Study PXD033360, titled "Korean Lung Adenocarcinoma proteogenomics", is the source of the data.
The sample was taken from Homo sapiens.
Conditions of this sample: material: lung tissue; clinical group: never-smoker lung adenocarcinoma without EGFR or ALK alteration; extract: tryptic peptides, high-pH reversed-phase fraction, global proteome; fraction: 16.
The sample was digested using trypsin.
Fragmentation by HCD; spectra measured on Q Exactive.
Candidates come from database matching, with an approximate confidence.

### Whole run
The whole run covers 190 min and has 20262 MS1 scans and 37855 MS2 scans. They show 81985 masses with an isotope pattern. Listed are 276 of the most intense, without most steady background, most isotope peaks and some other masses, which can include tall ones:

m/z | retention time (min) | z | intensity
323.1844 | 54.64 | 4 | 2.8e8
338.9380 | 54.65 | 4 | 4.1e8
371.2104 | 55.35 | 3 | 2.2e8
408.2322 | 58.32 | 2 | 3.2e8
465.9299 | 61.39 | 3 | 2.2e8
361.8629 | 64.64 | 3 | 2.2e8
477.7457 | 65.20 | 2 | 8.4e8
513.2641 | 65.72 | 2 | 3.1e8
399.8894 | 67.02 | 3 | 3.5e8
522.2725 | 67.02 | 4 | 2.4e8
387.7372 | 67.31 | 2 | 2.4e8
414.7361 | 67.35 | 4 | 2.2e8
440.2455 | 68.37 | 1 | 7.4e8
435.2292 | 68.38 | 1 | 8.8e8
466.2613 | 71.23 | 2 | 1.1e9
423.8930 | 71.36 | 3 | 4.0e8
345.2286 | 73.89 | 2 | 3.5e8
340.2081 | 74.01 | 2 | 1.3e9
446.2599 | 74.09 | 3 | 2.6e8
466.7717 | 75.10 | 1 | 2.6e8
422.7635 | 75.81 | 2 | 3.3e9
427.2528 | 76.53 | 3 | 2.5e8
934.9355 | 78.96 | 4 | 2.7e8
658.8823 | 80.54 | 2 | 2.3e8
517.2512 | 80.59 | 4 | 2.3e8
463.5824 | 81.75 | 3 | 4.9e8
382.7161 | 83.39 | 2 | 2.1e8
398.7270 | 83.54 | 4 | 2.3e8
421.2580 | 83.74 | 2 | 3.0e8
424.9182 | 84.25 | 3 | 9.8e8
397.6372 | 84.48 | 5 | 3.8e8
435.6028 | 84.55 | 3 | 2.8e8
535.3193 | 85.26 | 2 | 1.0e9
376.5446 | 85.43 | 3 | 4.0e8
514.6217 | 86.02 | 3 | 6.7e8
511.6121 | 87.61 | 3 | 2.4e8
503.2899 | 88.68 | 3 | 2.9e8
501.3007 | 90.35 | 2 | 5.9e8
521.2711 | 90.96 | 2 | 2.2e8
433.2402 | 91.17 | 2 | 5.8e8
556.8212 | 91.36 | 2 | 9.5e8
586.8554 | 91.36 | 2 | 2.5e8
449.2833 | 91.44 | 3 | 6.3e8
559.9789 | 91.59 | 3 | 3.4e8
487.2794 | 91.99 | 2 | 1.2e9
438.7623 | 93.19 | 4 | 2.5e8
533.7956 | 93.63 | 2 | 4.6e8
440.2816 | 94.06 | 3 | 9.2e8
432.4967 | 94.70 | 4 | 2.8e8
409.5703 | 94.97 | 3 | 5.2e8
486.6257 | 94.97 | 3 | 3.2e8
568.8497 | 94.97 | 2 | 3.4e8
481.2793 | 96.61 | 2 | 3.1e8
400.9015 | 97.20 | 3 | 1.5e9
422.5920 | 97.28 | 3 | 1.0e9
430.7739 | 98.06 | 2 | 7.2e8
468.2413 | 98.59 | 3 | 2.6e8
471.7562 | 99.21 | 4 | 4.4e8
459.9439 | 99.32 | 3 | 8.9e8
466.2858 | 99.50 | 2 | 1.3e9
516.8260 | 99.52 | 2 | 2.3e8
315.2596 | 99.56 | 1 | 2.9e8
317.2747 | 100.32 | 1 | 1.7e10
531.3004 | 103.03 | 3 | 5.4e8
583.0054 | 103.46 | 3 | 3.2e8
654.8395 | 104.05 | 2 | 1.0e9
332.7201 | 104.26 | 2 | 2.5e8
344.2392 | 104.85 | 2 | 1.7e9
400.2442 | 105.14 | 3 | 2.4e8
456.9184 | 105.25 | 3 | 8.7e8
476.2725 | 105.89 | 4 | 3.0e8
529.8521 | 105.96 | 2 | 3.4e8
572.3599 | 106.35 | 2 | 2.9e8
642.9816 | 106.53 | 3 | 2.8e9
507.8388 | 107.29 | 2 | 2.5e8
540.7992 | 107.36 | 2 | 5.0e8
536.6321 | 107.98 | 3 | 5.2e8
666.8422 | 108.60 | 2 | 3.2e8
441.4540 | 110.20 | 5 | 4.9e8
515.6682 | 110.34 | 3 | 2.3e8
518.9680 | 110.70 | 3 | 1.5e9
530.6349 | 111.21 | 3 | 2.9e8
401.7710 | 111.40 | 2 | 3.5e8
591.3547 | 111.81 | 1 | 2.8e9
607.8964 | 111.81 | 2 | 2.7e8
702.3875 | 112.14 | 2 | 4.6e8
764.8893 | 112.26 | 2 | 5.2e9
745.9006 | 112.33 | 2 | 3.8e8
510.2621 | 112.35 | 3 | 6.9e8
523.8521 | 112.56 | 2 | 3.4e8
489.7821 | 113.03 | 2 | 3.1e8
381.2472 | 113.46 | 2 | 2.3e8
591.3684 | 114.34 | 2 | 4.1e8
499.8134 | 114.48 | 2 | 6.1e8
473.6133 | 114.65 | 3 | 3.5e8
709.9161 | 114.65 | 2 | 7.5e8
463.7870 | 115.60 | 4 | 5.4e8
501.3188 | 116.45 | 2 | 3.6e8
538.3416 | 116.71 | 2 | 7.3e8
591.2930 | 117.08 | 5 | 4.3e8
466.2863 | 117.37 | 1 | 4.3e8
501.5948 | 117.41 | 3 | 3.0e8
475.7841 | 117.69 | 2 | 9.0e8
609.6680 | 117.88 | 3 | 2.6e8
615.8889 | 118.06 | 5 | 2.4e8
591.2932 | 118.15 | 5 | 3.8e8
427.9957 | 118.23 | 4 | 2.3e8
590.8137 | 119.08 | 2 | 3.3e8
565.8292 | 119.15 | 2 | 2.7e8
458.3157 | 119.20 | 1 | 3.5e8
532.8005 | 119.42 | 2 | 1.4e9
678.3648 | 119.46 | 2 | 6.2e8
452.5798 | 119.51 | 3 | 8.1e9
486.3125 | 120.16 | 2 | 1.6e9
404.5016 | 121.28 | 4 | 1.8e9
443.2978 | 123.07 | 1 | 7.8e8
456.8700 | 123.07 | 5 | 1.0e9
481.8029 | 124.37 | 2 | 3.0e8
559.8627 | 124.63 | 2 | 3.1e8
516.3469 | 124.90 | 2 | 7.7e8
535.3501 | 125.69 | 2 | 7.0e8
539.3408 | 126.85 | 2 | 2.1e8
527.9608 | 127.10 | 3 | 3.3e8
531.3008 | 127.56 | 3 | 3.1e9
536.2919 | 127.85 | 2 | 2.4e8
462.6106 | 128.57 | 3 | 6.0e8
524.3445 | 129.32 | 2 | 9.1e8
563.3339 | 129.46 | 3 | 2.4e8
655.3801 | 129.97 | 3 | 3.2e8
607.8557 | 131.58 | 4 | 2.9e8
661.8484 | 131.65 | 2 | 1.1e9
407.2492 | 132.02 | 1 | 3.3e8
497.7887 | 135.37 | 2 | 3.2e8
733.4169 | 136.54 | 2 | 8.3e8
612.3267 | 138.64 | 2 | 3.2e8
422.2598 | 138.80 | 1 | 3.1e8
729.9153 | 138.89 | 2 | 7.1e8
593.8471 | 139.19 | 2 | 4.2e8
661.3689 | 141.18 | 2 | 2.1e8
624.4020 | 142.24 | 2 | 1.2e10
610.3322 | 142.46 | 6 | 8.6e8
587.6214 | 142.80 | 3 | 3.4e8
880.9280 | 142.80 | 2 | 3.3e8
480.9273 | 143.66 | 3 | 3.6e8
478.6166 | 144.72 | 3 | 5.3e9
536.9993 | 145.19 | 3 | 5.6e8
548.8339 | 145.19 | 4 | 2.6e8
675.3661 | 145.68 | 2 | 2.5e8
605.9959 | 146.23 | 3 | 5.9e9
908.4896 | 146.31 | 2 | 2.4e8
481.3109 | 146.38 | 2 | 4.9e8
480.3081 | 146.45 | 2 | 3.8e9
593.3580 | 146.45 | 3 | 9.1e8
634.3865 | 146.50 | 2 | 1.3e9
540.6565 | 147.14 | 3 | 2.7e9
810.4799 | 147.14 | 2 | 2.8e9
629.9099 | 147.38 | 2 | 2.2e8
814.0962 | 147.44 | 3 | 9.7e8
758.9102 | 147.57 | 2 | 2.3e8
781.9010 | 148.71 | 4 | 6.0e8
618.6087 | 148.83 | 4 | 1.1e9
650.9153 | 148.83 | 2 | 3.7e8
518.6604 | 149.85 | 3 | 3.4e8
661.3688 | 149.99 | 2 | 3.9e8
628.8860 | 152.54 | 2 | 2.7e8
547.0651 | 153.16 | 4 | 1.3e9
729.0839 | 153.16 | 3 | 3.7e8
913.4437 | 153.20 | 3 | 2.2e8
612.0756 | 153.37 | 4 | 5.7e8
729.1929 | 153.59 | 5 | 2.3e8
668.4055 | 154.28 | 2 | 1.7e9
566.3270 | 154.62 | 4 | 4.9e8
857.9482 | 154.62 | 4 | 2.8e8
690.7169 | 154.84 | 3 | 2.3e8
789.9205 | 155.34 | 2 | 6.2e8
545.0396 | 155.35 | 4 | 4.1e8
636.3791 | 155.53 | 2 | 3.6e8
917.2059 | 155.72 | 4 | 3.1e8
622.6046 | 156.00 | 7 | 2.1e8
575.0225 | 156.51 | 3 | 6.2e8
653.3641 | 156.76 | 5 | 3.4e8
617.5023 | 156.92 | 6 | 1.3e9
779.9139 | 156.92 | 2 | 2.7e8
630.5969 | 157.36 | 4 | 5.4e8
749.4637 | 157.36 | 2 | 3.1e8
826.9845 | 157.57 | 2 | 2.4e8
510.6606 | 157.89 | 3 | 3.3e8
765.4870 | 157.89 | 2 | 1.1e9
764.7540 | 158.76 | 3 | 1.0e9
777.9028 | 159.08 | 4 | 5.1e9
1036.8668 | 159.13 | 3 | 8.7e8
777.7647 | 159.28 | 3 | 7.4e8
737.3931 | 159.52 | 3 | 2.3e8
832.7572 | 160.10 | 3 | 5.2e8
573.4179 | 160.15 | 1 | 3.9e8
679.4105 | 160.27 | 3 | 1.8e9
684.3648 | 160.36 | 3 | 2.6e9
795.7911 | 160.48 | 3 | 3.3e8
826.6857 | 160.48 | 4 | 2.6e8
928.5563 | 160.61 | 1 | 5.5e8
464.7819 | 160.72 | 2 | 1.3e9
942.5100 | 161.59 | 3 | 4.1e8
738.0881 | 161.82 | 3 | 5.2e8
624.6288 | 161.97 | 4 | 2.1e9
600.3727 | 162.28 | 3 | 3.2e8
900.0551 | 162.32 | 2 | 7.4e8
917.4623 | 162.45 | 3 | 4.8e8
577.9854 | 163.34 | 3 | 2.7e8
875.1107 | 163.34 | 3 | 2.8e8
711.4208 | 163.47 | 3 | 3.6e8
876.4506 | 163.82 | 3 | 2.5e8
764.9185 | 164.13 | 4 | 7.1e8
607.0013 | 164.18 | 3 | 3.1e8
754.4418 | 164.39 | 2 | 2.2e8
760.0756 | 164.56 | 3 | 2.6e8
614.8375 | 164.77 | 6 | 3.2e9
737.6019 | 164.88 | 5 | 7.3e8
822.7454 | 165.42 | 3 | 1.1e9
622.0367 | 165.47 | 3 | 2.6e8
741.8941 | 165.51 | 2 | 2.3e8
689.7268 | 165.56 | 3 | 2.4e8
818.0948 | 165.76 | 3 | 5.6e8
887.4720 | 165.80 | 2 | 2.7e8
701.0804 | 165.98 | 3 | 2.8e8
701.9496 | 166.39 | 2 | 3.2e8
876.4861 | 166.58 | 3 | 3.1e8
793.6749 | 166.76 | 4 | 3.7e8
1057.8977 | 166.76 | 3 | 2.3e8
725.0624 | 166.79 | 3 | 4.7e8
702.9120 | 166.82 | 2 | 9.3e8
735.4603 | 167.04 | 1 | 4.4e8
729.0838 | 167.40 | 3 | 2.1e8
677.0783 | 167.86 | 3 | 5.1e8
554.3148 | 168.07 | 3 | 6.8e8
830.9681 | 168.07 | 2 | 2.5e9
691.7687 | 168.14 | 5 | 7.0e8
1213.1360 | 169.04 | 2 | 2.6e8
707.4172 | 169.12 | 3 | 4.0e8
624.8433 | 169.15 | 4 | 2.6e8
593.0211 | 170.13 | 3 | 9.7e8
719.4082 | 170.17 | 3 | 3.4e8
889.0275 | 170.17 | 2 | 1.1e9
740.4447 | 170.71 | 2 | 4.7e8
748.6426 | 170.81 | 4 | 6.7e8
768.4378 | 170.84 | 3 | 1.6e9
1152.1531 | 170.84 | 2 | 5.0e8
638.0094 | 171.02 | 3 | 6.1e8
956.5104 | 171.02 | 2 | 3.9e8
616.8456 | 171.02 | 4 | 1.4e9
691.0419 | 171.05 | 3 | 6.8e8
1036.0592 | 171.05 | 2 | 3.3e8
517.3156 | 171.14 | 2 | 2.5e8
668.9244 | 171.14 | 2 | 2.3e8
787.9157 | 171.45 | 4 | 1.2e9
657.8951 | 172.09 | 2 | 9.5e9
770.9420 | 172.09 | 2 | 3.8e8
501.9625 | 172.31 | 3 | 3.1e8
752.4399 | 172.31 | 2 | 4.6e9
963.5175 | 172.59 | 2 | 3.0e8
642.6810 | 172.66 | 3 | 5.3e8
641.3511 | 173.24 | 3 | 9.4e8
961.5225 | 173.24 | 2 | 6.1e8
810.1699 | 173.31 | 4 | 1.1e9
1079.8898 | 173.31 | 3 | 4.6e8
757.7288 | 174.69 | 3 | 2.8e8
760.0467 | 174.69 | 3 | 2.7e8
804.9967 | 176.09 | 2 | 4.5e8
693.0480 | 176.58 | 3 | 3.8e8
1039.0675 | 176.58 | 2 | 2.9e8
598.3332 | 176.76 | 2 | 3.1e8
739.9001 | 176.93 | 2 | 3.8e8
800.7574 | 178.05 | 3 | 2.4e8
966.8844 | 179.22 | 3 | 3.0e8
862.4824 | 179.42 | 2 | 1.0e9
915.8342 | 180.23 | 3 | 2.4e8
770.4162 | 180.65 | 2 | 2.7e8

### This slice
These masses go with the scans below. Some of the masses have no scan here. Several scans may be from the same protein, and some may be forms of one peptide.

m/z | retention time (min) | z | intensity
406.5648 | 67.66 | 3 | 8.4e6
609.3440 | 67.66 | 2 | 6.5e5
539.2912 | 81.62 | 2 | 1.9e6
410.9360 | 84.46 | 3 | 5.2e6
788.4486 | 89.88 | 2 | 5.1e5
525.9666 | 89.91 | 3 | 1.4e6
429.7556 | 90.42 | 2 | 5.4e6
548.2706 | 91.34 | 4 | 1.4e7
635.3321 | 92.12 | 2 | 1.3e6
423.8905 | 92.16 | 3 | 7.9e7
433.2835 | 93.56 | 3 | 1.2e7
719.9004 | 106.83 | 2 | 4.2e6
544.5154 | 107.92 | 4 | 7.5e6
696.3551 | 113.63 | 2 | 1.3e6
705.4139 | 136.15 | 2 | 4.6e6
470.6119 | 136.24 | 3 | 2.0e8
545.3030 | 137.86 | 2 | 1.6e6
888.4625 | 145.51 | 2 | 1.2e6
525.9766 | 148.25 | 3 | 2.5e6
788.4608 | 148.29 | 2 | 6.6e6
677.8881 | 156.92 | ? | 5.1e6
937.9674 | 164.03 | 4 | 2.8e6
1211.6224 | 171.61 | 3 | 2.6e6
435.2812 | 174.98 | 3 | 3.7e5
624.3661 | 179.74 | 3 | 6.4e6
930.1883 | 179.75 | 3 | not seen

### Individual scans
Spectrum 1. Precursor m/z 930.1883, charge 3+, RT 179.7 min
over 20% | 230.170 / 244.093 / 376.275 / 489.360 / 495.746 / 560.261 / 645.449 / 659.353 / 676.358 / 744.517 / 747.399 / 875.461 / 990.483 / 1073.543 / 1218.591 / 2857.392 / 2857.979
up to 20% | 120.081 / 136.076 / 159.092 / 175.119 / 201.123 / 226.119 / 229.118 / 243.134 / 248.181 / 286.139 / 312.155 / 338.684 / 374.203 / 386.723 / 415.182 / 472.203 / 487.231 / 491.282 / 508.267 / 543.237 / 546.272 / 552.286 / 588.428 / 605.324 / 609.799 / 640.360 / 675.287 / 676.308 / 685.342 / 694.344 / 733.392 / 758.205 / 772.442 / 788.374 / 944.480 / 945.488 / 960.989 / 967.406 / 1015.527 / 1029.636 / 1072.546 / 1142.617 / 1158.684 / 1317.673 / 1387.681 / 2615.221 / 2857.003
Matched peaks:
m/z 376.275: y1
m/z 489.360: y2
m/z 588.428: y3
m/z 645.449: y4
m/z 744.517: y5
m/z 1158.684: y9
m/z 491.282: b2
m/z 605.324: b3
m/z 676.358: b4
m/z 747.399: b5
m/z 875.461: b6
m/z 990.483: b7
m/z 1218.591: b9
m/z 1317.673: b10
m/z 1387.681: b11-NH3
m/z 201.123: int. SL
m/z 229.118: int. DL
m/z 243.134: int. LE
m/z 244.093: int. QD
m/z 286.139: int. GDL
m/z 415.182: int. LEGD
m/z 472.203: int. QDLD
m/z 120.081: immonium F
m/z 230.170: cleaved tag
Best hit: [TMT6plex]-NFNAAQDLDVSLLEGDLVGVIK[TMT6plex]
How sure: 99%
From: Dynamin-binding protein (DNMBP, Q6XZF7)

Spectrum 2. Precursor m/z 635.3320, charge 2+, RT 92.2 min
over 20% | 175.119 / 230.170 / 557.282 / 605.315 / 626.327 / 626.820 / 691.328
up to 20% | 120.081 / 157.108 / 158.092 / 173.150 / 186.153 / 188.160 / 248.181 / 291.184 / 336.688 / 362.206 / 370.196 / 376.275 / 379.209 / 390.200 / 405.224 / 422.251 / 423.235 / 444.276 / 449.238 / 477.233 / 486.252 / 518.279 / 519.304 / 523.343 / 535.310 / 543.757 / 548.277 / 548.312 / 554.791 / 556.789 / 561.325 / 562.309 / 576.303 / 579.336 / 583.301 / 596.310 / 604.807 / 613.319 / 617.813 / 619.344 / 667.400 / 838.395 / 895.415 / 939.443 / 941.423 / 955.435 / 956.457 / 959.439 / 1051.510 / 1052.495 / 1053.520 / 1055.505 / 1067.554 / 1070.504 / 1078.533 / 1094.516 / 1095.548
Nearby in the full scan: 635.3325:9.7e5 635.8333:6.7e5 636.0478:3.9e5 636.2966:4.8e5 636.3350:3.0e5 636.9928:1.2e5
Matched peaks:
m/z 175.119: y1
m/z 579.336: y4
m/z 390.200: b1
m/z 477.233: b2
m/z 576.303: b3
m/z 691.328: b4
m/z 838.395: b5
m/z 939.443: b6
m/z 1095.548: b7
m/z 548.277: b7(2+)
m/z 157.108: y1-H2O
m/z 158.092: y1-NH3
m/z 561.325: y4-H2O
m/z 562.309: y4-NH3
m/z 362.206: a1
m/z 449.238: a2
m/z 548.312: a3
m/z 1067.554: a7
m/z 626.327: precursor-H2O(2+)
m/z 626.820: precursor-NH3(2+)
m/z 405.224: int. FTR
m/z 120.081: immonium F
m/z 230.170: cleaved tag
Best hit: [TMT6plex]-C[Carbamidomethyl]SVDFTRR
How sure: 99%
From: Leukotriene A-4 hydrolase (LTA4H, P09960)

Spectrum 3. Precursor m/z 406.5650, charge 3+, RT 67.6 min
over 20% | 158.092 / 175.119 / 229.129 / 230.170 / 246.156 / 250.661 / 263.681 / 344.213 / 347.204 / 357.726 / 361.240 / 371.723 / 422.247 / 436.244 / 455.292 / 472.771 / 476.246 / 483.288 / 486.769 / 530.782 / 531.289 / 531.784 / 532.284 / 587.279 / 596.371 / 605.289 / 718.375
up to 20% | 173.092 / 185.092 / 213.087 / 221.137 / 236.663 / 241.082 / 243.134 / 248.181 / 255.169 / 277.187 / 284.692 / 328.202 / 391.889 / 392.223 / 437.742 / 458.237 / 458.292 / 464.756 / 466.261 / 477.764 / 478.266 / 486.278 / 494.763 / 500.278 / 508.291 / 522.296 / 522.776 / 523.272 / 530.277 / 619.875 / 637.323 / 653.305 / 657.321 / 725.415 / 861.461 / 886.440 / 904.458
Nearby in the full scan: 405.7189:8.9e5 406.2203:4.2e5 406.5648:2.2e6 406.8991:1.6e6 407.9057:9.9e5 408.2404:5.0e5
Matched peaks:
m/z 175.119: y1
m/z 246.156: y2
m/z 347.204: y3
m/z 476.246: y4
m/z 605.289: y5
m/z 718.375: y6
m/z 437.742: y7(2+)
m/z 344.213: b1
m/z 250.661: b2(2+)
m/z 371.723: b4(2+)
m/z 436.244: b5(2+)
m/z 486.769: b6(2+)
m/z 158.092: y1-NH3
m/z 229.129: y2-NH3
m/z 458.237: y4-H2O
m/z 587.279: y5-H2O
m/z 483.288: b2-NH3
m/z 596.371: b3-NH3
m/z 725.415: b4-NH3
m/z 477.764: b6-H2O(2+)
m/z 173.092: int. TA
m/z 243.134: int. LE
m/z 230.170: cleaved tag
m/z 478.266: b6-H2O(2+) isotope
Best hit: [TMT6plex]-NRLEETAR
How sure: 99%
From: ADP-ribosylhydrolase ARH1 (ADPRH, P54922)

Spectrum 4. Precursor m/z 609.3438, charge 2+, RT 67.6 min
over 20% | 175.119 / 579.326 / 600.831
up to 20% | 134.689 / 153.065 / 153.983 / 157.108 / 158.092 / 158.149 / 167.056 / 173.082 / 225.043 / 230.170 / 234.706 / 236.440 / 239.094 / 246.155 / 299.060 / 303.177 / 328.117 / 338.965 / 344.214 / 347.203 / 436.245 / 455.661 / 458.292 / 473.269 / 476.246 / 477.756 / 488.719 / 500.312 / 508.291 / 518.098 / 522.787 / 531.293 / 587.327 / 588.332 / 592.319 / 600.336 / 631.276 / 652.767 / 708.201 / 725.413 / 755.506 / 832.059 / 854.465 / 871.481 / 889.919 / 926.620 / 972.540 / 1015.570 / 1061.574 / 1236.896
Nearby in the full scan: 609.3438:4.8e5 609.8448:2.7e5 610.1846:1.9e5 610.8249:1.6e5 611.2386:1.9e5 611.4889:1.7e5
Same neutral mass as scan 3, at another charge and at about the same time. Shared peaks include scan 3's b1, b5(2+), y1, y2, y3 and y4.
Matched peaks:
m/z 175.119: y1
m/z 246.155: y2
m/z 347.203: y3
m/z 476.246: y4
m/z 344.214: b1
m/z 500.312: b2
m/z 871.481: b5
m/z 436.245: b5(2+)
m/z 157.108: y1-H2O
m/z 158.092: y1-NH3
m/z 725.413: b4-NH3
m/z 600.336: precursor-H2O(2+)
m/z 600.831: precursor-NH3(2+)
m/z 230.170: cleaved tag
Best hit: [TMT6plex]-NRLEETAR
How sure: 98%
From: ADP-ribosylhydrolase ARH1 (ADPRH, P54922)

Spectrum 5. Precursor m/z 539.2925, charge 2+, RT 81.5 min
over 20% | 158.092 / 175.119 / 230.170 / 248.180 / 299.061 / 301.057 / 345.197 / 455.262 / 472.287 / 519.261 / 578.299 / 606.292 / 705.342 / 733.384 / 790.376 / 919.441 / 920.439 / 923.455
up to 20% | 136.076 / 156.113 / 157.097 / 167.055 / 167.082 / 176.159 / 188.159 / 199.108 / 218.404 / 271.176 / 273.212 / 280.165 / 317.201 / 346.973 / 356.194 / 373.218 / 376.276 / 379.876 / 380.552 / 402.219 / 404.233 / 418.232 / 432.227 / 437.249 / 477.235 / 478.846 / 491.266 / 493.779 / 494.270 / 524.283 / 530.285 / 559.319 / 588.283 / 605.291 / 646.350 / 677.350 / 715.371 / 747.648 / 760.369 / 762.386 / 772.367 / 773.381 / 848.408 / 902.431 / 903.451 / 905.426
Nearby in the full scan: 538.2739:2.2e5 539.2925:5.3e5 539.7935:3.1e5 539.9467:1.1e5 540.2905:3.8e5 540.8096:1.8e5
Matched peaks:
m/z 175.119: y1
m/z 472.287: y4
m/z 559.319: y5
m/z 280.165: y5(2+)
m/z 646.350: y6
m/z 733.384: y7
m/z 345.197: b1
m/z 432.227: b2
m/z 519.261: b3
m/z 606.292: b4
m/z 790.376: b6
m/z 158.092: y1-NH3
m/z 271.176: y2-NH3
m/z 455.262: y4-NH3
m/z 715.371: y7-H2O
m/z 588.283: b4-H2O
m/z 772.367: b6-H2O
m/z 317.201: a1
m/z 404.233: a2
m/z 491.266: a3
m/z 578.299: a4
m/z 762.386: a6
m/z 530.285: precursor-H2O(2+)
m/z 230.170: cleaved tag
Best hit: [TMT6plex]-DSSSPSLR
How sure: 99%
From: Serine/threonine-protein kinase mTOR (MTOR, P42345)

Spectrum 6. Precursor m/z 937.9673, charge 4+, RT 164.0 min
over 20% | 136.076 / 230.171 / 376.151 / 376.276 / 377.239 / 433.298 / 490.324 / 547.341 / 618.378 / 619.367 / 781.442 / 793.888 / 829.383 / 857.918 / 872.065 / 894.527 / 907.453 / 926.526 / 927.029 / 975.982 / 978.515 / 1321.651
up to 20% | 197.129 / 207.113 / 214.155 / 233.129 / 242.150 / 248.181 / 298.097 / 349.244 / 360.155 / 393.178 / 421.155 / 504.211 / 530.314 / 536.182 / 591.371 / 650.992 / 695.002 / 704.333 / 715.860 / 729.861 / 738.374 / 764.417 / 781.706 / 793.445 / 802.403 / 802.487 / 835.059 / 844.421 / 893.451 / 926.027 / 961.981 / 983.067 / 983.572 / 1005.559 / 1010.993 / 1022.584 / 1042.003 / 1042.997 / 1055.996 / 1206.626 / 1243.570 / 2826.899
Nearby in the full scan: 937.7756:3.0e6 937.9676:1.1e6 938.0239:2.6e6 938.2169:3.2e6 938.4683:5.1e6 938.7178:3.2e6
Matched peaks:
m/z 376.276: y1
m/z 433.298: y2
m/z 547.341: y3
m/z 618.378: y4
m/z 781.442: y5
m/z 894.527: y6
m/z 1022.584: y7
m/z 377.239: b1
m/z 490.324: b2
m/z 619.367: b3
m/z 978.515: b6
m/z 1206.626: b8
m/z 1321.651: b9
m/z 729.861: b10(2+)
m/z 793.888: b11(2+)
m/z 857.918: b12(2+)
m/z 907.453: b13(2+)
m/z 975.982: b14(2+)
m/z 650.992: b14(3+)
m/z 1055.996: b15(2+)
m/z 704.333: b15(3+)
m/z 1243.570: b18(2+)
m/z 829.383: b18(3+)
m/z 872.065: b19(3+)
m/z 530.314: y3-NH3
m/z 764.417: y5-NH3
m/z 1005.559: y7-NH3
m/z 349.244: a1
m/z 591.371: a3
m/z 214.155: int. QL-CO
m/z 242.150: int. QL
m/z 298.097: int. HC[Carbamidomethyl]
m/z 360.155: int. PFD
m/z 376.151: int. PYD
m/z 421.155: int. C[Carbamidomethyl]PY
m/z 504.211: int. PYDQ
m/z 536.182: int. C[Carbamidomethyl]PYD
m/z 136.076: immonium Y
m/z 230.171: cleaved tag
Best hit: [TMT6plex]-FLEPFDIDDHQQVHC[Carbamidomethyl]PYDQLQIYANGK[TMT6plex]
How sure: 99%
From: Complement C1r subcomponent (C1R, P00736)

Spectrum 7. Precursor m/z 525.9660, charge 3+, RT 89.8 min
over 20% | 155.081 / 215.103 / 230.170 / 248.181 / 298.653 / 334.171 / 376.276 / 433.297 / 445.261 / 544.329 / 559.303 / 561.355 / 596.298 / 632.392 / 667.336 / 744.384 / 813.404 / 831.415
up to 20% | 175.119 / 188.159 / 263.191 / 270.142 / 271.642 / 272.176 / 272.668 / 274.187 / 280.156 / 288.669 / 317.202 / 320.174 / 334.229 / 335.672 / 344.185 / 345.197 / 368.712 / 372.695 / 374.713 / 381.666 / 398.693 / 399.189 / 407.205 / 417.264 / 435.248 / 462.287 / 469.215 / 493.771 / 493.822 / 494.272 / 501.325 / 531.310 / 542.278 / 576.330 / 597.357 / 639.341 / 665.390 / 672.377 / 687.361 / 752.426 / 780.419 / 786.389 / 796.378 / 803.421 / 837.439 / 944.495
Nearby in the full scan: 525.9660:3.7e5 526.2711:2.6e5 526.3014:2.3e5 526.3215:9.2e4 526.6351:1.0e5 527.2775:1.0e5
Matched peaks:
m/z 376.276: y1
m/z 433.297: y2
m/z 561.355: y3
m/z 632.392: y4
m/z 317.202: b1
m/z 445.261: b2
m/z 559.303: b3
m/z 687.361: b4
m/z 744.384: b5
m/z 831.415: b6
m/z 944.495: b7
m/z 544.329: y3-NH3
m/z 272.668: y3-NH3(2+)
m/z 542.278: b3-NH3
m/z 813.404: b6-H2O
m/z 417.264: a2
m/z 531.310: a3
m/z 803.421: a6
m/z 230.170: cleaved tag
Best hit: [TMT6plex]-SQNQGSLAQGK[TMT6plex]
How sure: 99%
From: Phosphatidylinositide phosphatase SAC2 (INPP5F, Q9Y2H2)

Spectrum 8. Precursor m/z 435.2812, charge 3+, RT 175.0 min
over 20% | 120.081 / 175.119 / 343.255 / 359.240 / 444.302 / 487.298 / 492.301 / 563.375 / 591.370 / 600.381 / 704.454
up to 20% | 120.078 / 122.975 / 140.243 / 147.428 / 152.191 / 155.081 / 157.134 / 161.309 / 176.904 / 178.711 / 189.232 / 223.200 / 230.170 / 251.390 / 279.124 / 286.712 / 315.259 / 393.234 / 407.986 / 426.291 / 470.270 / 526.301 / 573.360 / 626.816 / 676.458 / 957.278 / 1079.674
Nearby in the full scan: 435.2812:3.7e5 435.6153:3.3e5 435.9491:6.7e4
Matched peaks:
m/z 175.119: y1
m/z 359.240: y3
m/z 487.298: y4
m/z 600.381: y5
m/z 343.255: b1
m/z 444.302: b2
m/z 591.370: b3
m/z 704.454: b4
m/z 470.270: y4-NH3
m/z 426.291: b2-H2O
m/z 573.360: b3-H2O
m/z 315.259: a1
m/z 563.375: a3
m/z 676.458: a4
m/z 120.081: immonium F
m/z 230.170: cleaved tag
Best hit: [TMT6plex]-ITFLLQAIR
How sure: 99%
From: Importin-5 (IPO5, O00410)

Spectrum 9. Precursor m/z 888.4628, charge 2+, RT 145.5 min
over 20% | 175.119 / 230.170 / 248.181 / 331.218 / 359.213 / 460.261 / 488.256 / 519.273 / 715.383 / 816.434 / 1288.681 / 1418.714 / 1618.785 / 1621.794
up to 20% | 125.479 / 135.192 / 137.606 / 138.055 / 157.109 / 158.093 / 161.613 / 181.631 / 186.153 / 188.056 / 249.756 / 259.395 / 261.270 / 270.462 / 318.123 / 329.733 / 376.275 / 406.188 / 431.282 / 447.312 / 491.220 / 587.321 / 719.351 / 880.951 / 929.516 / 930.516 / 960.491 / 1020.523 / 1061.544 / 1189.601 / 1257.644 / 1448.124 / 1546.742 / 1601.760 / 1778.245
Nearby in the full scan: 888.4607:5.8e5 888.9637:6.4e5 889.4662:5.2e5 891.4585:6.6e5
Matched peaks:
m/z 175.119: y1
m/z 406.188: y3
m/z 519.273: y4
m/z 719.351: y6
m/z 960.491: y8
m/z 1061.544: y9
m/z 1189.601: y10
m/z 359.213: b1
m/z 488.256: b2
m/z 587.321: b3
m/z 715.383: b4
m/z 816.434: b5
m/z 929.516: b6
m/z 1257.644: b9
m/z 157.109: y1-H2O
m/z 158.093: y1-NH3
m/z 318.123: y2-NH3
m/z 331.218: a1
m/z 460.261: a2
m/z 230.170: cleaved tag
m/z 930.516: b6 isotope
Best hit: [TMT6plex]-EEVQTLQAELAC[Carbamidomethyl]R
How sure: 99%
From: Coiled-coil domain-containing protein 186 (CCDC186, Q7Z3E2)

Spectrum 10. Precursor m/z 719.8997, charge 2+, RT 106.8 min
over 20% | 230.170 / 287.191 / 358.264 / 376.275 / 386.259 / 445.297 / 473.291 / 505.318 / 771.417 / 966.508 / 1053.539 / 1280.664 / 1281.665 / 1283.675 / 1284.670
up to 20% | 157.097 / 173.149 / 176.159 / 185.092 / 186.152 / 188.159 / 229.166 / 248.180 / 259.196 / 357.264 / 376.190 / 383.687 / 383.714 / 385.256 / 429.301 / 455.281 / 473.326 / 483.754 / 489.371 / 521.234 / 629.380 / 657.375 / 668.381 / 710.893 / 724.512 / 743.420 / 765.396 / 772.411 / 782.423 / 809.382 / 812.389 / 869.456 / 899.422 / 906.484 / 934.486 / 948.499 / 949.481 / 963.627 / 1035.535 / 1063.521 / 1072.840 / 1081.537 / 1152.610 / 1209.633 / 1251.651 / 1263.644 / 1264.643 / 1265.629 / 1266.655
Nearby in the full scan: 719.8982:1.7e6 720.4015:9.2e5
Matched peaks:
m/z 376.275: y1
m/z 505.318: y2
m/z 668.381: y3
m/z 782.423: y4
m/z 869.456: y5
m/z 966.508: y6
m/z 483.754: y6(2+)
m/z 1053.539: y7
m/z 1152.610: y8
m/z 287.191: b1
m/z 386.259: b2
m/z 473.291: b3
m/z 657.375: b5
m/z 771.417: b6
m/z 934.486: b7
m/z 1063.521: b8
m/z 765.396: y4-NH3
m/z 948.499: y6-H2O
m/z 949.481: y6-NH3
m/z 1035.535: y7-H2O
m/z 455.281: b3-H2O
m/z 259.196: a1
m/z 358.264: a2
m/z 445.297: a3
m/z 629.380: a5
m/z 743.420: a6
m/z 906.484: a7
m/z 710.893: precursor-H2O(2+)
m/z 157.097: int. SP-CO
m/z 185.092: int. SP
m/z 230.170: cleaved tag
Best hit: [TMT6plex]-GVSPSNYEK[TMT6plex]
How sure: 99%
From: ADP-ribosylhydrolase ARH1 (ADPRH, P54922)

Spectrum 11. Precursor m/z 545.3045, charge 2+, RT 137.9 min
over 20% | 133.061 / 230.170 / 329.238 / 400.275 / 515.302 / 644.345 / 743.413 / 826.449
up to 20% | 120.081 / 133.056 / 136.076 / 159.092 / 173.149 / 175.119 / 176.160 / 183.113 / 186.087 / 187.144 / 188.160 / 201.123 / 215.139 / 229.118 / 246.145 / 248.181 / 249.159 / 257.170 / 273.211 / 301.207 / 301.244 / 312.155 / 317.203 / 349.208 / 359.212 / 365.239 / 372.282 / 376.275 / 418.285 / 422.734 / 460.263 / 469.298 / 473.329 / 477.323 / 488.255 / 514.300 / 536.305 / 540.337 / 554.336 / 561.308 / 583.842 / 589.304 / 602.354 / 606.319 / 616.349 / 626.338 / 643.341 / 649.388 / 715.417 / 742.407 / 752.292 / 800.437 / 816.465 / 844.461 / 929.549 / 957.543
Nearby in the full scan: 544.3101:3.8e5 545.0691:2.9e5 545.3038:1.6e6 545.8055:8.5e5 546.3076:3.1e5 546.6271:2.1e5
Matched peaks:
m/z 133.061: y1
m/z 246.145: y2
m/z 329.238: b1
m/z 400.275: b2
m/z 515.302: b3
m/z 644.345: b4
m/z 743.413: b5
m/z 844.461: b6
m/z 957.543: b7
m/z 229.118: y2-NH3
m/z 626.338: b4-H2O
m/z 826.449: b6-H2O
m/z 301.244: a1
m/z 372.282: a2
m/z 616.349: a4
m/z 715.417: a5
m/z 816.465: a6
m/z 929.549: a7
m/z 183.113: int. VT-H2O
m/z 187.144: int. TL-CO
m/z 201.123: int. VT
m/z 215.139: int. TL
m/z 230.170: cleaved tag
Best hit: [TMT6plex]-VAN[Deamidated]EVTLN
How sure: 99%
From: Lumican (LUM, P51884)

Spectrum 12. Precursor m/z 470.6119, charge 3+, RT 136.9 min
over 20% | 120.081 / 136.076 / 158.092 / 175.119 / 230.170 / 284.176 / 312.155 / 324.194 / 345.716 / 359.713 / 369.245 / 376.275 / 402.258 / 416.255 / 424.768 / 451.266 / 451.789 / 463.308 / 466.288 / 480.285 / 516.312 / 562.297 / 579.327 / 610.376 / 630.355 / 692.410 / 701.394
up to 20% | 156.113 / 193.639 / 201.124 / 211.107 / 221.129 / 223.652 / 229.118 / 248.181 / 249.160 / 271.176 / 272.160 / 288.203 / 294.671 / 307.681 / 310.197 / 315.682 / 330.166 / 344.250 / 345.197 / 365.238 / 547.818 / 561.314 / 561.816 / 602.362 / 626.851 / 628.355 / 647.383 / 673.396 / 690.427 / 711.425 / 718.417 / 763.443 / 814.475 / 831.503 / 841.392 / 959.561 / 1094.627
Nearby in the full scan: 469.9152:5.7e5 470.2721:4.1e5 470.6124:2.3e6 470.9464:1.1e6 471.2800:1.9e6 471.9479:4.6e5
Matched peaks:
m/z 175.119: y1
m/z 288.203: y2
m/z 451.266: y3
m/z 579.327: y4
m/z 692.410: y5
m/z 763.443: y6
m/z 193.639: b1(2+)
m/z 647.383: b3
m/z 324.194: b3(2+)
m/z 718.417: b4
m/z 359.713: b4(2+)
m/z 831.503: b5
m/z 416.255: b5(2+)
m/z 959.561: b6
m/z 480.285: b6(2+)
m/z 561.816: b7(2+)
m/z 158.092: y1-NH3
m/z 271.176: y2-NH3
m/z 561.314: y4-H2O
m/z 562.297: y4-NH3
m/z 516.312: b2-NH3
m/z 630.355: b3-NH3
m/z 315.682: b3-NH3(2+)
m/z 701.394: b4-NH3
m/z 814.475: b5-NH3
m/z 690.427: a4
m/z 120.081: immonium F
m/z 136.076: immonium Y
m/z 230.170: cleaved tag
Best hit: [TMT6plex]-RFNALQYLR
How sure: 99%
From: Lumican (LUM, P51884)

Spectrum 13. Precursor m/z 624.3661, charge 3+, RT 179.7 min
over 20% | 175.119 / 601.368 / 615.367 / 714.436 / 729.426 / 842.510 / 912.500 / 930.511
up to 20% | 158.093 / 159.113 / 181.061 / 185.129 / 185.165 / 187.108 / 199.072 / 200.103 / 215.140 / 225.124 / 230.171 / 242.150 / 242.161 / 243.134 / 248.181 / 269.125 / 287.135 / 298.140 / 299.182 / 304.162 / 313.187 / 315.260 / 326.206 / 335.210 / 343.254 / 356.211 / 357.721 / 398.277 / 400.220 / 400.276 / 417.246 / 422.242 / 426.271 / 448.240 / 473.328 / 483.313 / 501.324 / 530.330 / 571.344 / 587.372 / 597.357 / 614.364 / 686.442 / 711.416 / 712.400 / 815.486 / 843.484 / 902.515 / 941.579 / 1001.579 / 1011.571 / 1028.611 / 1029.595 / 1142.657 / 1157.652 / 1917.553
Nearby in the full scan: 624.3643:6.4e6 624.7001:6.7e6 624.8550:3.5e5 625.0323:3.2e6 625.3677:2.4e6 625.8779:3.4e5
Matched peaks:
m/z 175.119: y1
m/z 304.162: y2
m/z 417.246: y3
m/z 530.330: y4
m/z 601.368: y5
m/z 729.426: y6
m/z 842.510: y7
m/z 941.579: y8
m/z 1028.611: y9
m/z 1157.652: y10
m/z 343.254: b1
m/z 400.276: b2
m/z 501.324: b3
m/z 615.367: b4
m/z 714.436: b5
m/z 843.484: b6
m/z 930.511: b7
m/z 1142.657: b9
m/z 158.093: y1-NH3
m/z 287.135: y2-NH3
m/z 400.220: y3-NH3
m/z 711.416: y6-H2O
m/z 712.400: y6-NH3
m/z 356.211: y6-H2O(2+)
m/z 483.313: b3-H2O
m/z 597.357: b4-H2O
m/z 912.500: b7-H2O
m/z 1011.571: b8-H2O
m/z 315.260: a1
m/z 473.328: a3
m/z 587.372: a4
m/z 686.442: a5
m/z 815.486: a6
m/z 902.515: a7
m/z 159.113: int. SV-CO
m/z 185.129: int. AI
m/z 187.108: int. SV
m/z 200.103: int. QA
m/z 215.140: int. IE-CO
m/z 225.124: int. IE-H2O
m/z 242.150: int. LQ
m/z 243.134: int. IE
m/z 313.187: int. LQA
m/z 426.271: int. LQAI
m/z 230.171: cleaved tag
Best hit: [TMT6plex]-LGTNVESVLQAIIER
How sure: 99%
From: Translation factor GUF1, mitochondrial (GUF1, Q8N442)

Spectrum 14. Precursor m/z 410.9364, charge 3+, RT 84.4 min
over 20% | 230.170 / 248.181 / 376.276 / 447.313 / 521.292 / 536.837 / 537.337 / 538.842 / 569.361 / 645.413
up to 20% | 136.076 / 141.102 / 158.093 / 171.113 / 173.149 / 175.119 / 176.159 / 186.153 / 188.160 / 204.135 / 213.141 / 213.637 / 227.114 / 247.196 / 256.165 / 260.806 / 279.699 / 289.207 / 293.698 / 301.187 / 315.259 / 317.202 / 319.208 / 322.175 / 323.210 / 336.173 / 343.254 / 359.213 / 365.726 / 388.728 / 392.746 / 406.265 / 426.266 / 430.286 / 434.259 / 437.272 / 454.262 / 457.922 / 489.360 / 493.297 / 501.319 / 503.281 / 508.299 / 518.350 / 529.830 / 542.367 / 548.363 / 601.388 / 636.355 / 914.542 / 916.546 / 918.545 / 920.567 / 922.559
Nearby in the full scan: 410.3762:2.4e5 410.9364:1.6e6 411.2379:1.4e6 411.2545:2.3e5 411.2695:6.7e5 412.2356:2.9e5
Matched peaks:
m/z 376.276: y1
m/z 447.313: y2
m/z 548.363: y3
m/z 645.413: y4
m/z 323.210: y4(2+)
m/z 343.254: b1
m/z 430.286: b2
m/z 293.698: b3(2+)
m/z 392.746: b5(2+)
m/z 569.361: b3-NH3
m/z 315.259: a1
m/z 230.170: cleaved tag
Best hit: [TMT6plex]-ISRPTAK[TMT6plex]
How sure: 99%
From: Remodeling and spacing factor 1 (RSF1, Q96T23)

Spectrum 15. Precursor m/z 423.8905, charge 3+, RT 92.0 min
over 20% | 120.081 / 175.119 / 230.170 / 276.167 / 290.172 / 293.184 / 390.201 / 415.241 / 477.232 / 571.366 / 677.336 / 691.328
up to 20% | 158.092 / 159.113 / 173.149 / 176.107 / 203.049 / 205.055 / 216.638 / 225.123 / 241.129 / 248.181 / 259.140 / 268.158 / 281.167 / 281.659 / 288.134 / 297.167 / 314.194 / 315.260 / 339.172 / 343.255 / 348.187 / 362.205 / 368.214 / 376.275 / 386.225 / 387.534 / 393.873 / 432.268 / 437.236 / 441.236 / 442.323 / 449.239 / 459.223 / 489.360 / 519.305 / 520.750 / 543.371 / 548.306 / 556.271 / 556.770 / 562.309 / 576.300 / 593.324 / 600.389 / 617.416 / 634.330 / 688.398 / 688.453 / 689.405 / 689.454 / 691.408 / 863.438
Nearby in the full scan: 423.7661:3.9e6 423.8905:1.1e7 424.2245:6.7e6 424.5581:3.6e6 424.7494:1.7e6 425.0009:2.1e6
Same neutral mass as scan 2, at another charge and at about the same time. The peaks in common include scan 2's b1, b2, b3, b4 and y1.
Matched peaks:
m/z 175.119: y1
m/z 432.268: y3
m/z 216.638: y3(2+)
m/z 290.172: y4(2+)
m/z 390.201: b1
m/z 477.232: b2
m/z 576.300: b3
m/z 691.328: b4
m/z 158.092: y1-NH3
m/z 314.194: y2-NH3
m/z 415.241: y3-NH3
m/z 562.309: y4-NH3
m/z 281.167: y4-H2O(2+)
m/z 281.659: y4-NH3(2+)
m/z 677.336: y5-NH3
m/z 339.172: y5-NH3(2+)
m/z 863.438: y7-NH3
m/z 459.223: b2-H2O
m/z 362.205: a1
m/z 449.239: a2
m/z 548.306: a3
m/z 120.081: immonium F
m/z 230.170: cleaved tag
Best hit: [TMT6plex]-C[Carbamidomethyl]SVDFTRR
How sure: 99%
From: Leukotriene A-4 hydrolase (LTA4H, P09960)

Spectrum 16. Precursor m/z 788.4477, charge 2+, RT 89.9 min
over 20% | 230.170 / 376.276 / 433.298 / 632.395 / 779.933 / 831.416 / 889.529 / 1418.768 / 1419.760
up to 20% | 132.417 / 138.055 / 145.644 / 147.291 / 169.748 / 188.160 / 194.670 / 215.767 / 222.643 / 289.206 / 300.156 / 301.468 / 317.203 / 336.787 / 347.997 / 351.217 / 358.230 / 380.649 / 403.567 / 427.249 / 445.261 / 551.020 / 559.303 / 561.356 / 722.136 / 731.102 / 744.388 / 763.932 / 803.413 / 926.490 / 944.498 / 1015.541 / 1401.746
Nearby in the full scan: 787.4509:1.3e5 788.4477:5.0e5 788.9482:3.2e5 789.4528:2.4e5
The same neutral mass as scan 7, at another charge and at about the same time. Shared peaks include scan 7's b3, b5, b6, b7, y1, y2, y3 and y4.
Matched peaks:
m/z 376.276: y1
m/z 433.298: y2
m/z 561.356: y3
m/z 632.395: y4
m/z 889.529: y7
m/z 317.203: b1
m/z 445.261: b2
m/z 559.303: b3
m/z 744.388: b5
m/z 831.416: b6
m/z 944.498: b7
m/z 1015.541: b8
m/z 427.249: b2-H2O
m/z 926.490: b7-H2O
m/z 289.206: a1
m/z 779.933: precursor-NH3(2+)
m/z 230.170: cleaved tag
Best hit: [TMT6plex]-SQNQGSLAQGK[TMT6plex]
How sure: 99%
From: Phosphatidylinositide phosphatase SAC2 (INPP5F, Q9Y2H2)

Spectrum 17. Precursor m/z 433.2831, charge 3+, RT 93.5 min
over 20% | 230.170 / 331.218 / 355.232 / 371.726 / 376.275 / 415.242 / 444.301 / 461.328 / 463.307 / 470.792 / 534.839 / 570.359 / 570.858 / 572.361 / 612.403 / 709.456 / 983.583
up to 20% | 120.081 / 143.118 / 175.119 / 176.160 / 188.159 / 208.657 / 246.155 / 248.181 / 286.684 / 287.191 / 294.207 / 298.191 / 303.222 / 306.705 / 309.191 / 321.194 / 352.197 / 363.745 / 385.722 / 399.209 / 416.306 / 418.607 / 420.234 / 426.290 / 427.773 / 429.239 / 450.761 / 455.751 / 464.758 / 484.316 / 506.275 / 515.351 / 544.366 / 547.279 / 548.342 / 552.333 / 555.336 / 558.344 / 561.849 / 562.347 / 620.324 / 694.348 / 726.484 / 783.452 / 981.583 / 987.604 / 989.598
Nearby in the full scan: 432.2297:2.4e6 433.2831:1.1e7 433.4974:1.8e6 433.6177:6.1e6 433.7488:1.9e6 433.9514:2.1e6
Matched peaks:
m/z 376.275: y1
m/z 726.484: y4
m/z 363.745: y4(2+)
m/z 427.773: y5(2+)
m/z 484.316: y6(2+)
m/z 331.218: b1
m/z 444.301: b2
m/z 572.361: b3
m/z 515.351: y2-NH3
m/z 612.403: y3-NH3
m/z 306.705: y3-NH3(2+)
m/z 709.456: y4-NH3
m/z 355.232: y4-NH3(2+)
m/z 426.290: b2-H2O
m/z 555.336: b3-NH3
m/z 303.222: a1
m/z 416.306: a2
m/z 544.366: a3
m/z 230.170: cleaved tag
Best hit: [TMT6plex]-TIQPPRK[TMT6plex]
How sure: 90%
From: Leukocyte surface antigen CD47 (CD47, Q08722)

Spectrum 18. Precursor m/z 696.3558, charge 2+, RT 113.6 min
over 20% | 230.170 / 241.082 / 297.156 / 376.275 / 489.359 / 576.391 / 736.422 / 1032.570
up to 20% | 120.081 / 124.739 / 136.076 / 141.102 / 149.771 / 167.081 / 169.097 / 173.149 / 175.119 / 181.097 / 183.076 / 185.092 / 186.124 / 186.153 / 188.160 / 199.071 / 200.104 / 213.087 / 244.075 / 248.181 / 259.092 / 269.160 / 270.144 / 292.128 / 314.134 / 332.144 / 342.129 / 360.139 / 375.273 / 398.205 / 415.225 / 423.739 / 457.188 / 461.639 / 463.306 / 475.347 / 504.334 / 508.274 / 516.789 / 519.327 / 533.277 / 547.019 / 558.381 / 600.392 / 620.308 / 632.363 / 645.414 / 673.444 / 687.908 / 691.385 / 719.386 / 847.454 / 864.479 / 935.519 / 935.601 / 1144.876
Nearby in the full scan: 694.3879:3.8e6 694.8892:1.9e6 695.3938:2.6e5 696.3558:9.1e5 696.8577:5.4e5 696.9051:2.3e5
Matched peaks:
m/z 376.275: y1
m/z 489.359: y2
m/z 576.391: y3
m/z 736.422: y4
m/z 864.479: y5
m/z 935.519: y6
m/z 1032.570: y7
m/z 516.789: y7(2+)
m/z 259.092: b2
m/z 360.139: b3
m/z 457.188: b4
m/z 558.381: y3-H2O
m/z 847.454: y5-NH3
m/z 423.739: y5-H2O(2+)
m/z 508.274: y7-NH3(2+)
m/z 241.082: b2-H2O
m/z 342.129: b3-H2O
m/z 332.144: a3
m/z 141.102: int. PA-CO
m/z 169.097: int. PA
m/z 200.104: int. AQ
m/z 270.144: int. TPA
m/z 297.156: int. PAQ
m/z 398.205: int. TPAQ
m/z 230.170: cleaved tag
Best hit: [Acetyl]-SETPAQC[Carbamidomethyl]SIK[TMT6plex]
How sure: 99%
From: Transcription factor ETV6 (ETV6, P41212)

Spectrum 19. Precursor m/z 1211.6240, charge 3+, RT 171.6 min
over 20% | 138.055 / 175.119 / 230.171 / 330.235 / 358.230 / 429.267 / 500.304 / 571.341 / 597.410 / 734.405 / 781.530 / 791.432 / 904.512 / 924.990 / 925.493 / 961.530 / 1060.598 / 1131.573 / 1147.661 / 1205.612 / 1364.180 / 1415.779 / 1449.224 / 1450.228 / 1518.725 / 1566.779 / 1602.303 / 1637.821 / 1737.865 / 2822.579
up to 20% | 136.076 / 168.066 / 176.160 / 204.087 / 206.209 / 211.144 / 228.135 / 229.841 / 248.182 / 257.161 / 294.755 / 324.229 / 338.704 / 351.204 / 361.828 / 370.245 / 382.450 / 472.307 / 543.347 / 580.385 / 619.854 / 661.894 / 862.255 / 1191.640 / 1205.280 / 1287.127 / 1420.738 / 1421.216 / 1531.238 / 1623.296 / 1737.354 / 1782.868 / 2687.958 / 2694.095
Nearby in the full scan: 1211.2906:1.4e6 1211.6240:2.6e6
Matched peaks:
m/z 175.119: y1
m/z 597.410: y5
m/z 781.530: y7
m/z 1415.779: y12
m/z 924.990: y15(2+)
m/z 1364.180: y24(2+)
m/z 1449.224: y26(2+)
m/z 358.230: b1
m/z 429.267: b2
m/z 500.304: b3
m/z 571.341: b4
m/z 734.405: b5
m/z 791.432: b6
m/z 904.512: b7
m/z 961.530: b8
m/z 1060.598: b9
m/z 1191.640: b10
m/z 1782.868: b16
m/z 257.161: y2-NH3
m/z 370.245: y3-NH3
m/z 580.385: y5-NH3
m/z 330.235: a1
m/z 472.307: a3
m/z 543.347: a4
m/z 1205.280: precursor-NH3(3+)
m/z 211.144: int. LP
m/z 228.135: int. GLG
m/z 324.229: int. LPL
m/z 136.076: immonium Y
m/z 230.171: cleaved tag
m/z 925.493: y15(2+) isotope
m/z 1205.612: precursor-NH3(3+) isotope
Best hit: [TMT6plex]-QAAAYGLGVMAQYGGDNYRPFC[Carbamidomethyl]TEALPLLVR as its M+2 isotope
How sure: 99%
From: Importin-5 (IPO5, O00410)

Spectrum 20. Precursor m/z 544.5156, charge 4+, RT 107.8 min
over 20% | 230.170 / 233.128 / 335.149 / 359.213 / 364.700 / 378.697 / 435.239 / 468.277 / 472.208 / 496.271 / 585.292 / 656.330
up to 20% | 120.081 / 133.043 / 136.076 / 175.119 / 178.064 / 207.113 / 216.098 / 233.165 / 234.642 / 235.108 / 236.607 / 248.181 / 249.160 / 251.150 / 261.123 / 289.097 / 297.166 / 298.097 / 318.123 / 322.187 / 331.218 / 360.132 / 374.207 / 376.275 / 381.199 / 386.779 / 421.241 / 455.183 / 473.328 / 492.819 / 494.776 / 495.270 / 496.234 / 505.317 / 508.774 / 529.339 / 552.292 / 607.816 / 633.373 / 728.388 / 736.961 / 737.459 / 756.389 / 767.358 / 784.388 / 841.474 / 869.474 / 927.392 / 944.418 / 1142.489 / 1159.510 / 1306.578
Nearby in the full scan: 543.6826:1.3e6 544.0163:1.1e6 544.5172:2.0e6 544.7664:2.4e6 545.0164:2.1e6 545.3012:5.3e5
Matched peaks:
m/z 175.119: y1
m/z 335.149: y2
m/z 472.208: y3
m/z 236.607: y3(2+)
m/z 585.292: y4
m/z 656.330: y5
m/z 784.388: y6
m/z 944.418: y7
m/z 1159.510: y9
m/z 1306.578: y10
m/z 359.213: b1
m/z 496.271: b2
m/z 297.166: b3(2+)
m/z 756.389: b4
m/z 378.697: b4(2+)
m/z 869.474: b5
m/z 435.239: b5(2+)
m/z 508.774: b6(2+)
m/z 552.292: b7(2+)
m/z 318.123: y2-NH3
m/z 455.183: y3-NH3
m/z 767.358: y6-NH3
m/z 927.392: y7-NH3
m/z 1142.489: y9-NH3
m/z 331.218: a1
m/z 468.277: a2
m/z 728.388: a4
m/z 841.474: a5
m/z 207.113: int. FS-CO
m/z 216.098: int. SQ
m/z 233.128: int. PY-CO
m/z 235.108: int. FS
m/z 251.150: int. IH
m/z 261.123: int. PY
m/z 289.097: int. QC[Carbamidomethyl]
m/z 298.097: int. HC[Carbamidomethyl]
m/z 322.187: int. AIH
m/z 360.132: int. C[Carbamidomethyl]QA
m/z 374.207: int. PYL
m/z 120.081: immonium F
m/z 133.043: immonium C(cam)
m/z 136.076: immonium Y
m/z 230.170: cleaved tag
Best hit: [TMT6plex]-EHPYLFSQC[Carbamidomethyl]QAIHC[Carbamidomethyl]R
How sure: 99%
From: Leukotriene A-4 hydrolase (LTA4H, P09960)

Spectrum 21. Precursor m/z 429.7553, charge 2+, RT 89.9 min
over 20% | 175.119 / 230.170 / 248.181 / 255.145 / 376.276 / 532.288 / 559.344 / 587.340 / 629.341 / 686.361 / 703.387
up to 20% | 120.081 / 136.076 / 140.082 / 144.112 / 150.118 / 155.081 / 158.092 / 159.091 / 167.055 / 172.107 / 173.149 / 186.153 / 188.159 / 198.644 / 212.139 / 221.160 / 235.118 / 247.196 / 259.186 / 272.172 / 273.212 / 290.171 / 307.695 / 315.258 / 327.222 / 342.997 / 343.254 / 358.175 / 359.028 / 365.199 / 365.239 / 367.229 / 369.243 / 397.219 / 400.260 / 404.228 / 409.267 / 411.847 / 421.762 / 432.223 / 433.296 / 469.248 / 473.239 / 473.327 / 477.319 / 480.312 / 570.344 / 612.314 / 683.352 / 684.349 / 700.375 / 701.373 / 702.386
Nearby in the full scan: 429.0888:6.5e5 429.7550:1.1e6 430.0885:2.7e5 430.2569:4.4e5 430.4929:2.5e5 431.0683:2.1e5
Matched peaks: -
Best hit: no peptide assigned

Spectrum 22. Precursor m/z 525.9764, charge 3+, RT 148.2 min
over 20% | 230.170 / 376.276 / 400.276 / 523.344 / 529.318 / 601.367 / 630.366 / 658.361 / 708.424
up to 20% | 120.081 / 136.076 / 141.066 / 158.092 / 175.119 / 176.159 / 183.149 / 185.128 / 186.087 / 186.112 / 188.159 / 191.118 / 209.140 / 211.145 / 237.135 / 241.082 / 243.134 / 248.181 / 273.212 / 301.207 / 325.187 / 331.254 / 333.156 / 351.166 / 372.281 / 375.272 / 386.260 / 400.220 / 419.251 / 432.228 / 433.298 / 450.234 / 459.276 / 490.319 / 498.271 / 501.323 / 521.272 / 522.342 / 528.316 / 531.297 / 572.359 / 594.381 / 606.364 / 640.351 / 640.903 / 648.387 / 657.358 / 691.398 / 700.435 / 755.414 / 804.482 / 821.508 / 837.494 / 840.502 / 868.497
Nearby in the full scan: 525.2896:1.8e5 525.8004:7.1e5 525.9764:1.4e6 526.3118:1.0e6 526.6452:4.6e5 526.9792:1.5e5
Matched peaks:
m/z 376.276: y1
m/z 523.344: y2
m/z 594.381: y3
m/z 708.424: y4
m/z 821.508: y5
m/z 301.207: b1
m/z 400.276: b2
m/z 529.318: b3
m/z 658.361: b4
m/z 755.414: b5
m/z 868.497: b6
m/z 691.398: y4-NH3
m/z 804.482: y5-NH3
m/z 640.351: b4-H2O
m/z 273.212: a1
m/z 372.281: a2
m/z 501.323: a3
m/z 630.366: a4
m/z 840.502: a6
m/z 158.092: int. NA-CO
m/z 183.149: int. PL-CO
m/z 186.087: int. NA
m/z 211.145: int. PL
m/z 325.187: int. PLN
m/z 333.156: int. NAF
m/z 120.081: immonium F
m/z 230.170: cleaved tag
Best hit: [TMT6plex]-AVEEPLNAFK[TMT6plex]
How sure: 99%
From: Leukocyte surface antigen CD47 (CD47, Q08722)

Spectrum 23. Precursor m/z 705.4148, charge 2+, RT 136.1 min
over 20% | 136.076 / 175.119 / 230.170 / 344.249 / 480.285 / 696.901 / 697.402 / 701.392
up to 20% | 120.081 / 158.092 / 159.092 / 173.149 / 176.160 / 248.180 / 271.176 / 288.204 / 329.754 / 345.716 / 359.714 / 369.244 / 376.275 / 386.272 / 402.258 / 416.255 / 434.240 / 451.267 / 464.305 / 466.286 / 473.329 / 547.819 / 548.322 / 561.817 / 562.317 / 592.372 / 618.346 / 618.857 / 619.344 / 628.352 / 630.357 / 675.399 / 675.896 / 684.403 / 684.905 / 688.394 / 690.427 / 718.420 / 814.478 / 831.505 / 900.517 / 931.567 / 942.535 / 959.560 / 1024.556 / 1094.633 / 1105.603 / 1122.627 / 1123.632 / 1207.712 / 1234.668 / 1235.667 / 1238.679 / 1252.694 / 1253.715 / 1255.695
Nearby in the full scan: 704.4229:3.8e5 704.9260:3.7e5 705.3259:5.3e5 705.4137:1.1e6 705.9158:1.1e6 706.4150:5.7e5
Same neutral mass as scan 12, at another charge. Recurring here: that scan's b5, b5(2+), b6, b6(2+), b7(2+), y1, y2 and y3.
Matched peaks:
m/z 175.119: y1
m/z 288.204: y2
m/z 451.267: y3
m/z 1024.556: y8
m/z 386.272: b1
m/z 718.420: b4
m/z 359.714: b4(2+)
m/z 831.505: b5
m/z 416.255: b5(2+)
m/z 959.560: b6
m/z 480.285: b6(2+)
m/z 1122.627: b7
m/z 561.817: b7(2+)
m/z 158.092: y1-NH3
m/z 271.176: y2-NH3
m/z 434.240: y3-NH3
m/z 630.357: b3-NH3
m/z 701.392: b4-NH3
m/z 814.478: b5-NH3
m/z 942.535: b6-NH3
m/z 1105.603: b7-NH3
m/z 690.427: a4
m/z 931.567: a6
m/z 1094.633: a7
m/z 696.901: precursor-NH3(2+)
m/z 120.081: immonium F
m/z 136.076: immonium Y
m/z 230.170: cleaved tag
m/z 697.402: precursor-NH3(2+) isotope
Best hit: [TMT6plex]-RFNALQYLR
How sure: 99%
From: Lumican (LUM, P51884)

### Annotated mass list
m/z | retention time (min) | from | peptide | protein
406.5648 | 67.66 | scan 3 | [TMT6plex]-NRLEETAR | ADPRH
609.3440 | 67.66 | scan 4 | [TMT6plex]-NRLEETAR | ADPRH
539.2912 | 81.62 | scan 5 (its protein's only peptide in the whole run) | [TMT6plex]-DSSSPSLR | MTOR (rests on one peptide)
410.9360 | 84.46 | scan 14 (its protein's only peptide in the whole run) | [TMT6plex]-ISRPTAK[TMT6plex] | RSF1 (rests on one peptide)
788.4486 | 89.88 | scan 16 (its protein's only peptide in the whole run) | [TMT6plex]-SQNQGSLAQGK[TMT6plex] | INPP5F (rests on one peptide)
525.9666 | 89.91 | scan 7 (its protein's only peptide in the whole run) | [TMT6plex]-SQNQGSLAQGK[TMT6plex] | INPP5F (rests on one peptide)
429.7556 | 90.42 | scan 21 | unknown | -
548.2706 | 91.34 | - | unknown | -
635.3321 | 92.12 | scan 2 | [TMT6plex]-C[Carbamidomethyl]SVDFTRR | LTA4H
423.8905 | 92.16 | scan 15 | [TMT6plex]-C[Carbamidomethyl]SVDFTRR | LTA4H
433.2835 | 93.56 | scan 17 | [TMT6plex]-TIQPPRK[TMT6plex] | CD47
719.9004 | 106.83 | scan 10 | [TMT6plex]-GVSPSNYEK[TMT6plex] | ADPRH
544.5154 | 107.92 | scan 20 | [TMT6plex]-EHPYLFSQC[Carbamidomethyl]QAIHC[Carbamidomethyl]R | LTA4H
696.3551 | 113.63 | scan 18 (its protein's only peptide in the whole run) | [Acetyl]-SETPAQC[Carbamidomethyl]SIK[TMT6plex] | ETV6 (rests on one peptide)
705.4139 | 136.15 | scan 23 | [TMT6plex]-RFNALQYLR | LUM
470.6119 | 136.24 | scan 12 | [TMT6plex]-RFNALQYLR | LUM
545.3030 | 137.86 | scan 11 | [TMT6plex]-VAN[Deamidated]EVTLN | LUM
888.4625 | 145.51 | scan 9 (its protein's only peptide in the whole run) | [TMT6plex]-EEVQTLQAELAC[Carbamidomethyl]R | CCDC186 (rests on one peptide)
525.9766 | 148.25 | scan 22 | [TMT6plex]-AVEEPLNAFK[TMT6plex] | CD47
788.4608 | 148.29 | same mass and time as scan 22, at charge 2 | [TMT6plex]-AVEEPLNAFK[TMT6plex] | CD47
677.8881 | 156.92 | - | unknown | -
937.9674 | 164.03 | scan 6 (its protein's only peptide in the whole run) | [TMT6plex]-FLEPFDIDDHQQVHC[Carbamidomethyl]PYDQLQIYANGK[TMT6plex] | C1R (rests on one peptide)
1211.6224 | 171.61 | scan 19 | [TMT6plex]-QAAAYGLGVMAQYGGDNYRPFC[Carbamidomethyl]TEALPLLVR as its M+2 isotope | IPO5
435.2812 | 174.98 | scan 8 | [TMT6plex]-ITFLLQAIR | IPO5
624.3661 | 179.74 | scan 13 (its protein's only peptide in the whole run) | [TMT6plex]-LGTNVESVLQAIIER | GUF1 (rests on one peptide)
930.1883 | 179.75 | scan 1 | [TMT6plex]-NFNAAQDLDVSLLEGDLVGVIK[TMT6plex] | DNMBP

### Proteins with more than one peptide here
- Scans 2, 15 and 20: 2 peptides of Leukotriene A-4 hydrolase (LTA4H, P09960). These scans cover residues 26-33 and 128-142 of its 611 residues.
- Scans 3, 4 and 10: 2 peptides of ADP-ribosylhydrolase ARH1 (ADPRH, P54922). These scans cover residues 322-330 and 335-342 of its 357 residues.
- Scans 8 and 19: 2 peptides of Importin-5 (IPO5, O00410). These scans cover residues 42-50 and 923-953 of its 1097 residues.
- Scans 11, 12 and 23: 2 peptides of Lumican (LUM, P51884). These scans cover residues 227-235 and 331-338 of its 338 residues.
- Scans 17 and 22: 2 peptides of Leukocyte surface antigen CD47 (CD47, Q08722). These scans cover residues 298-314 of its 323 residues.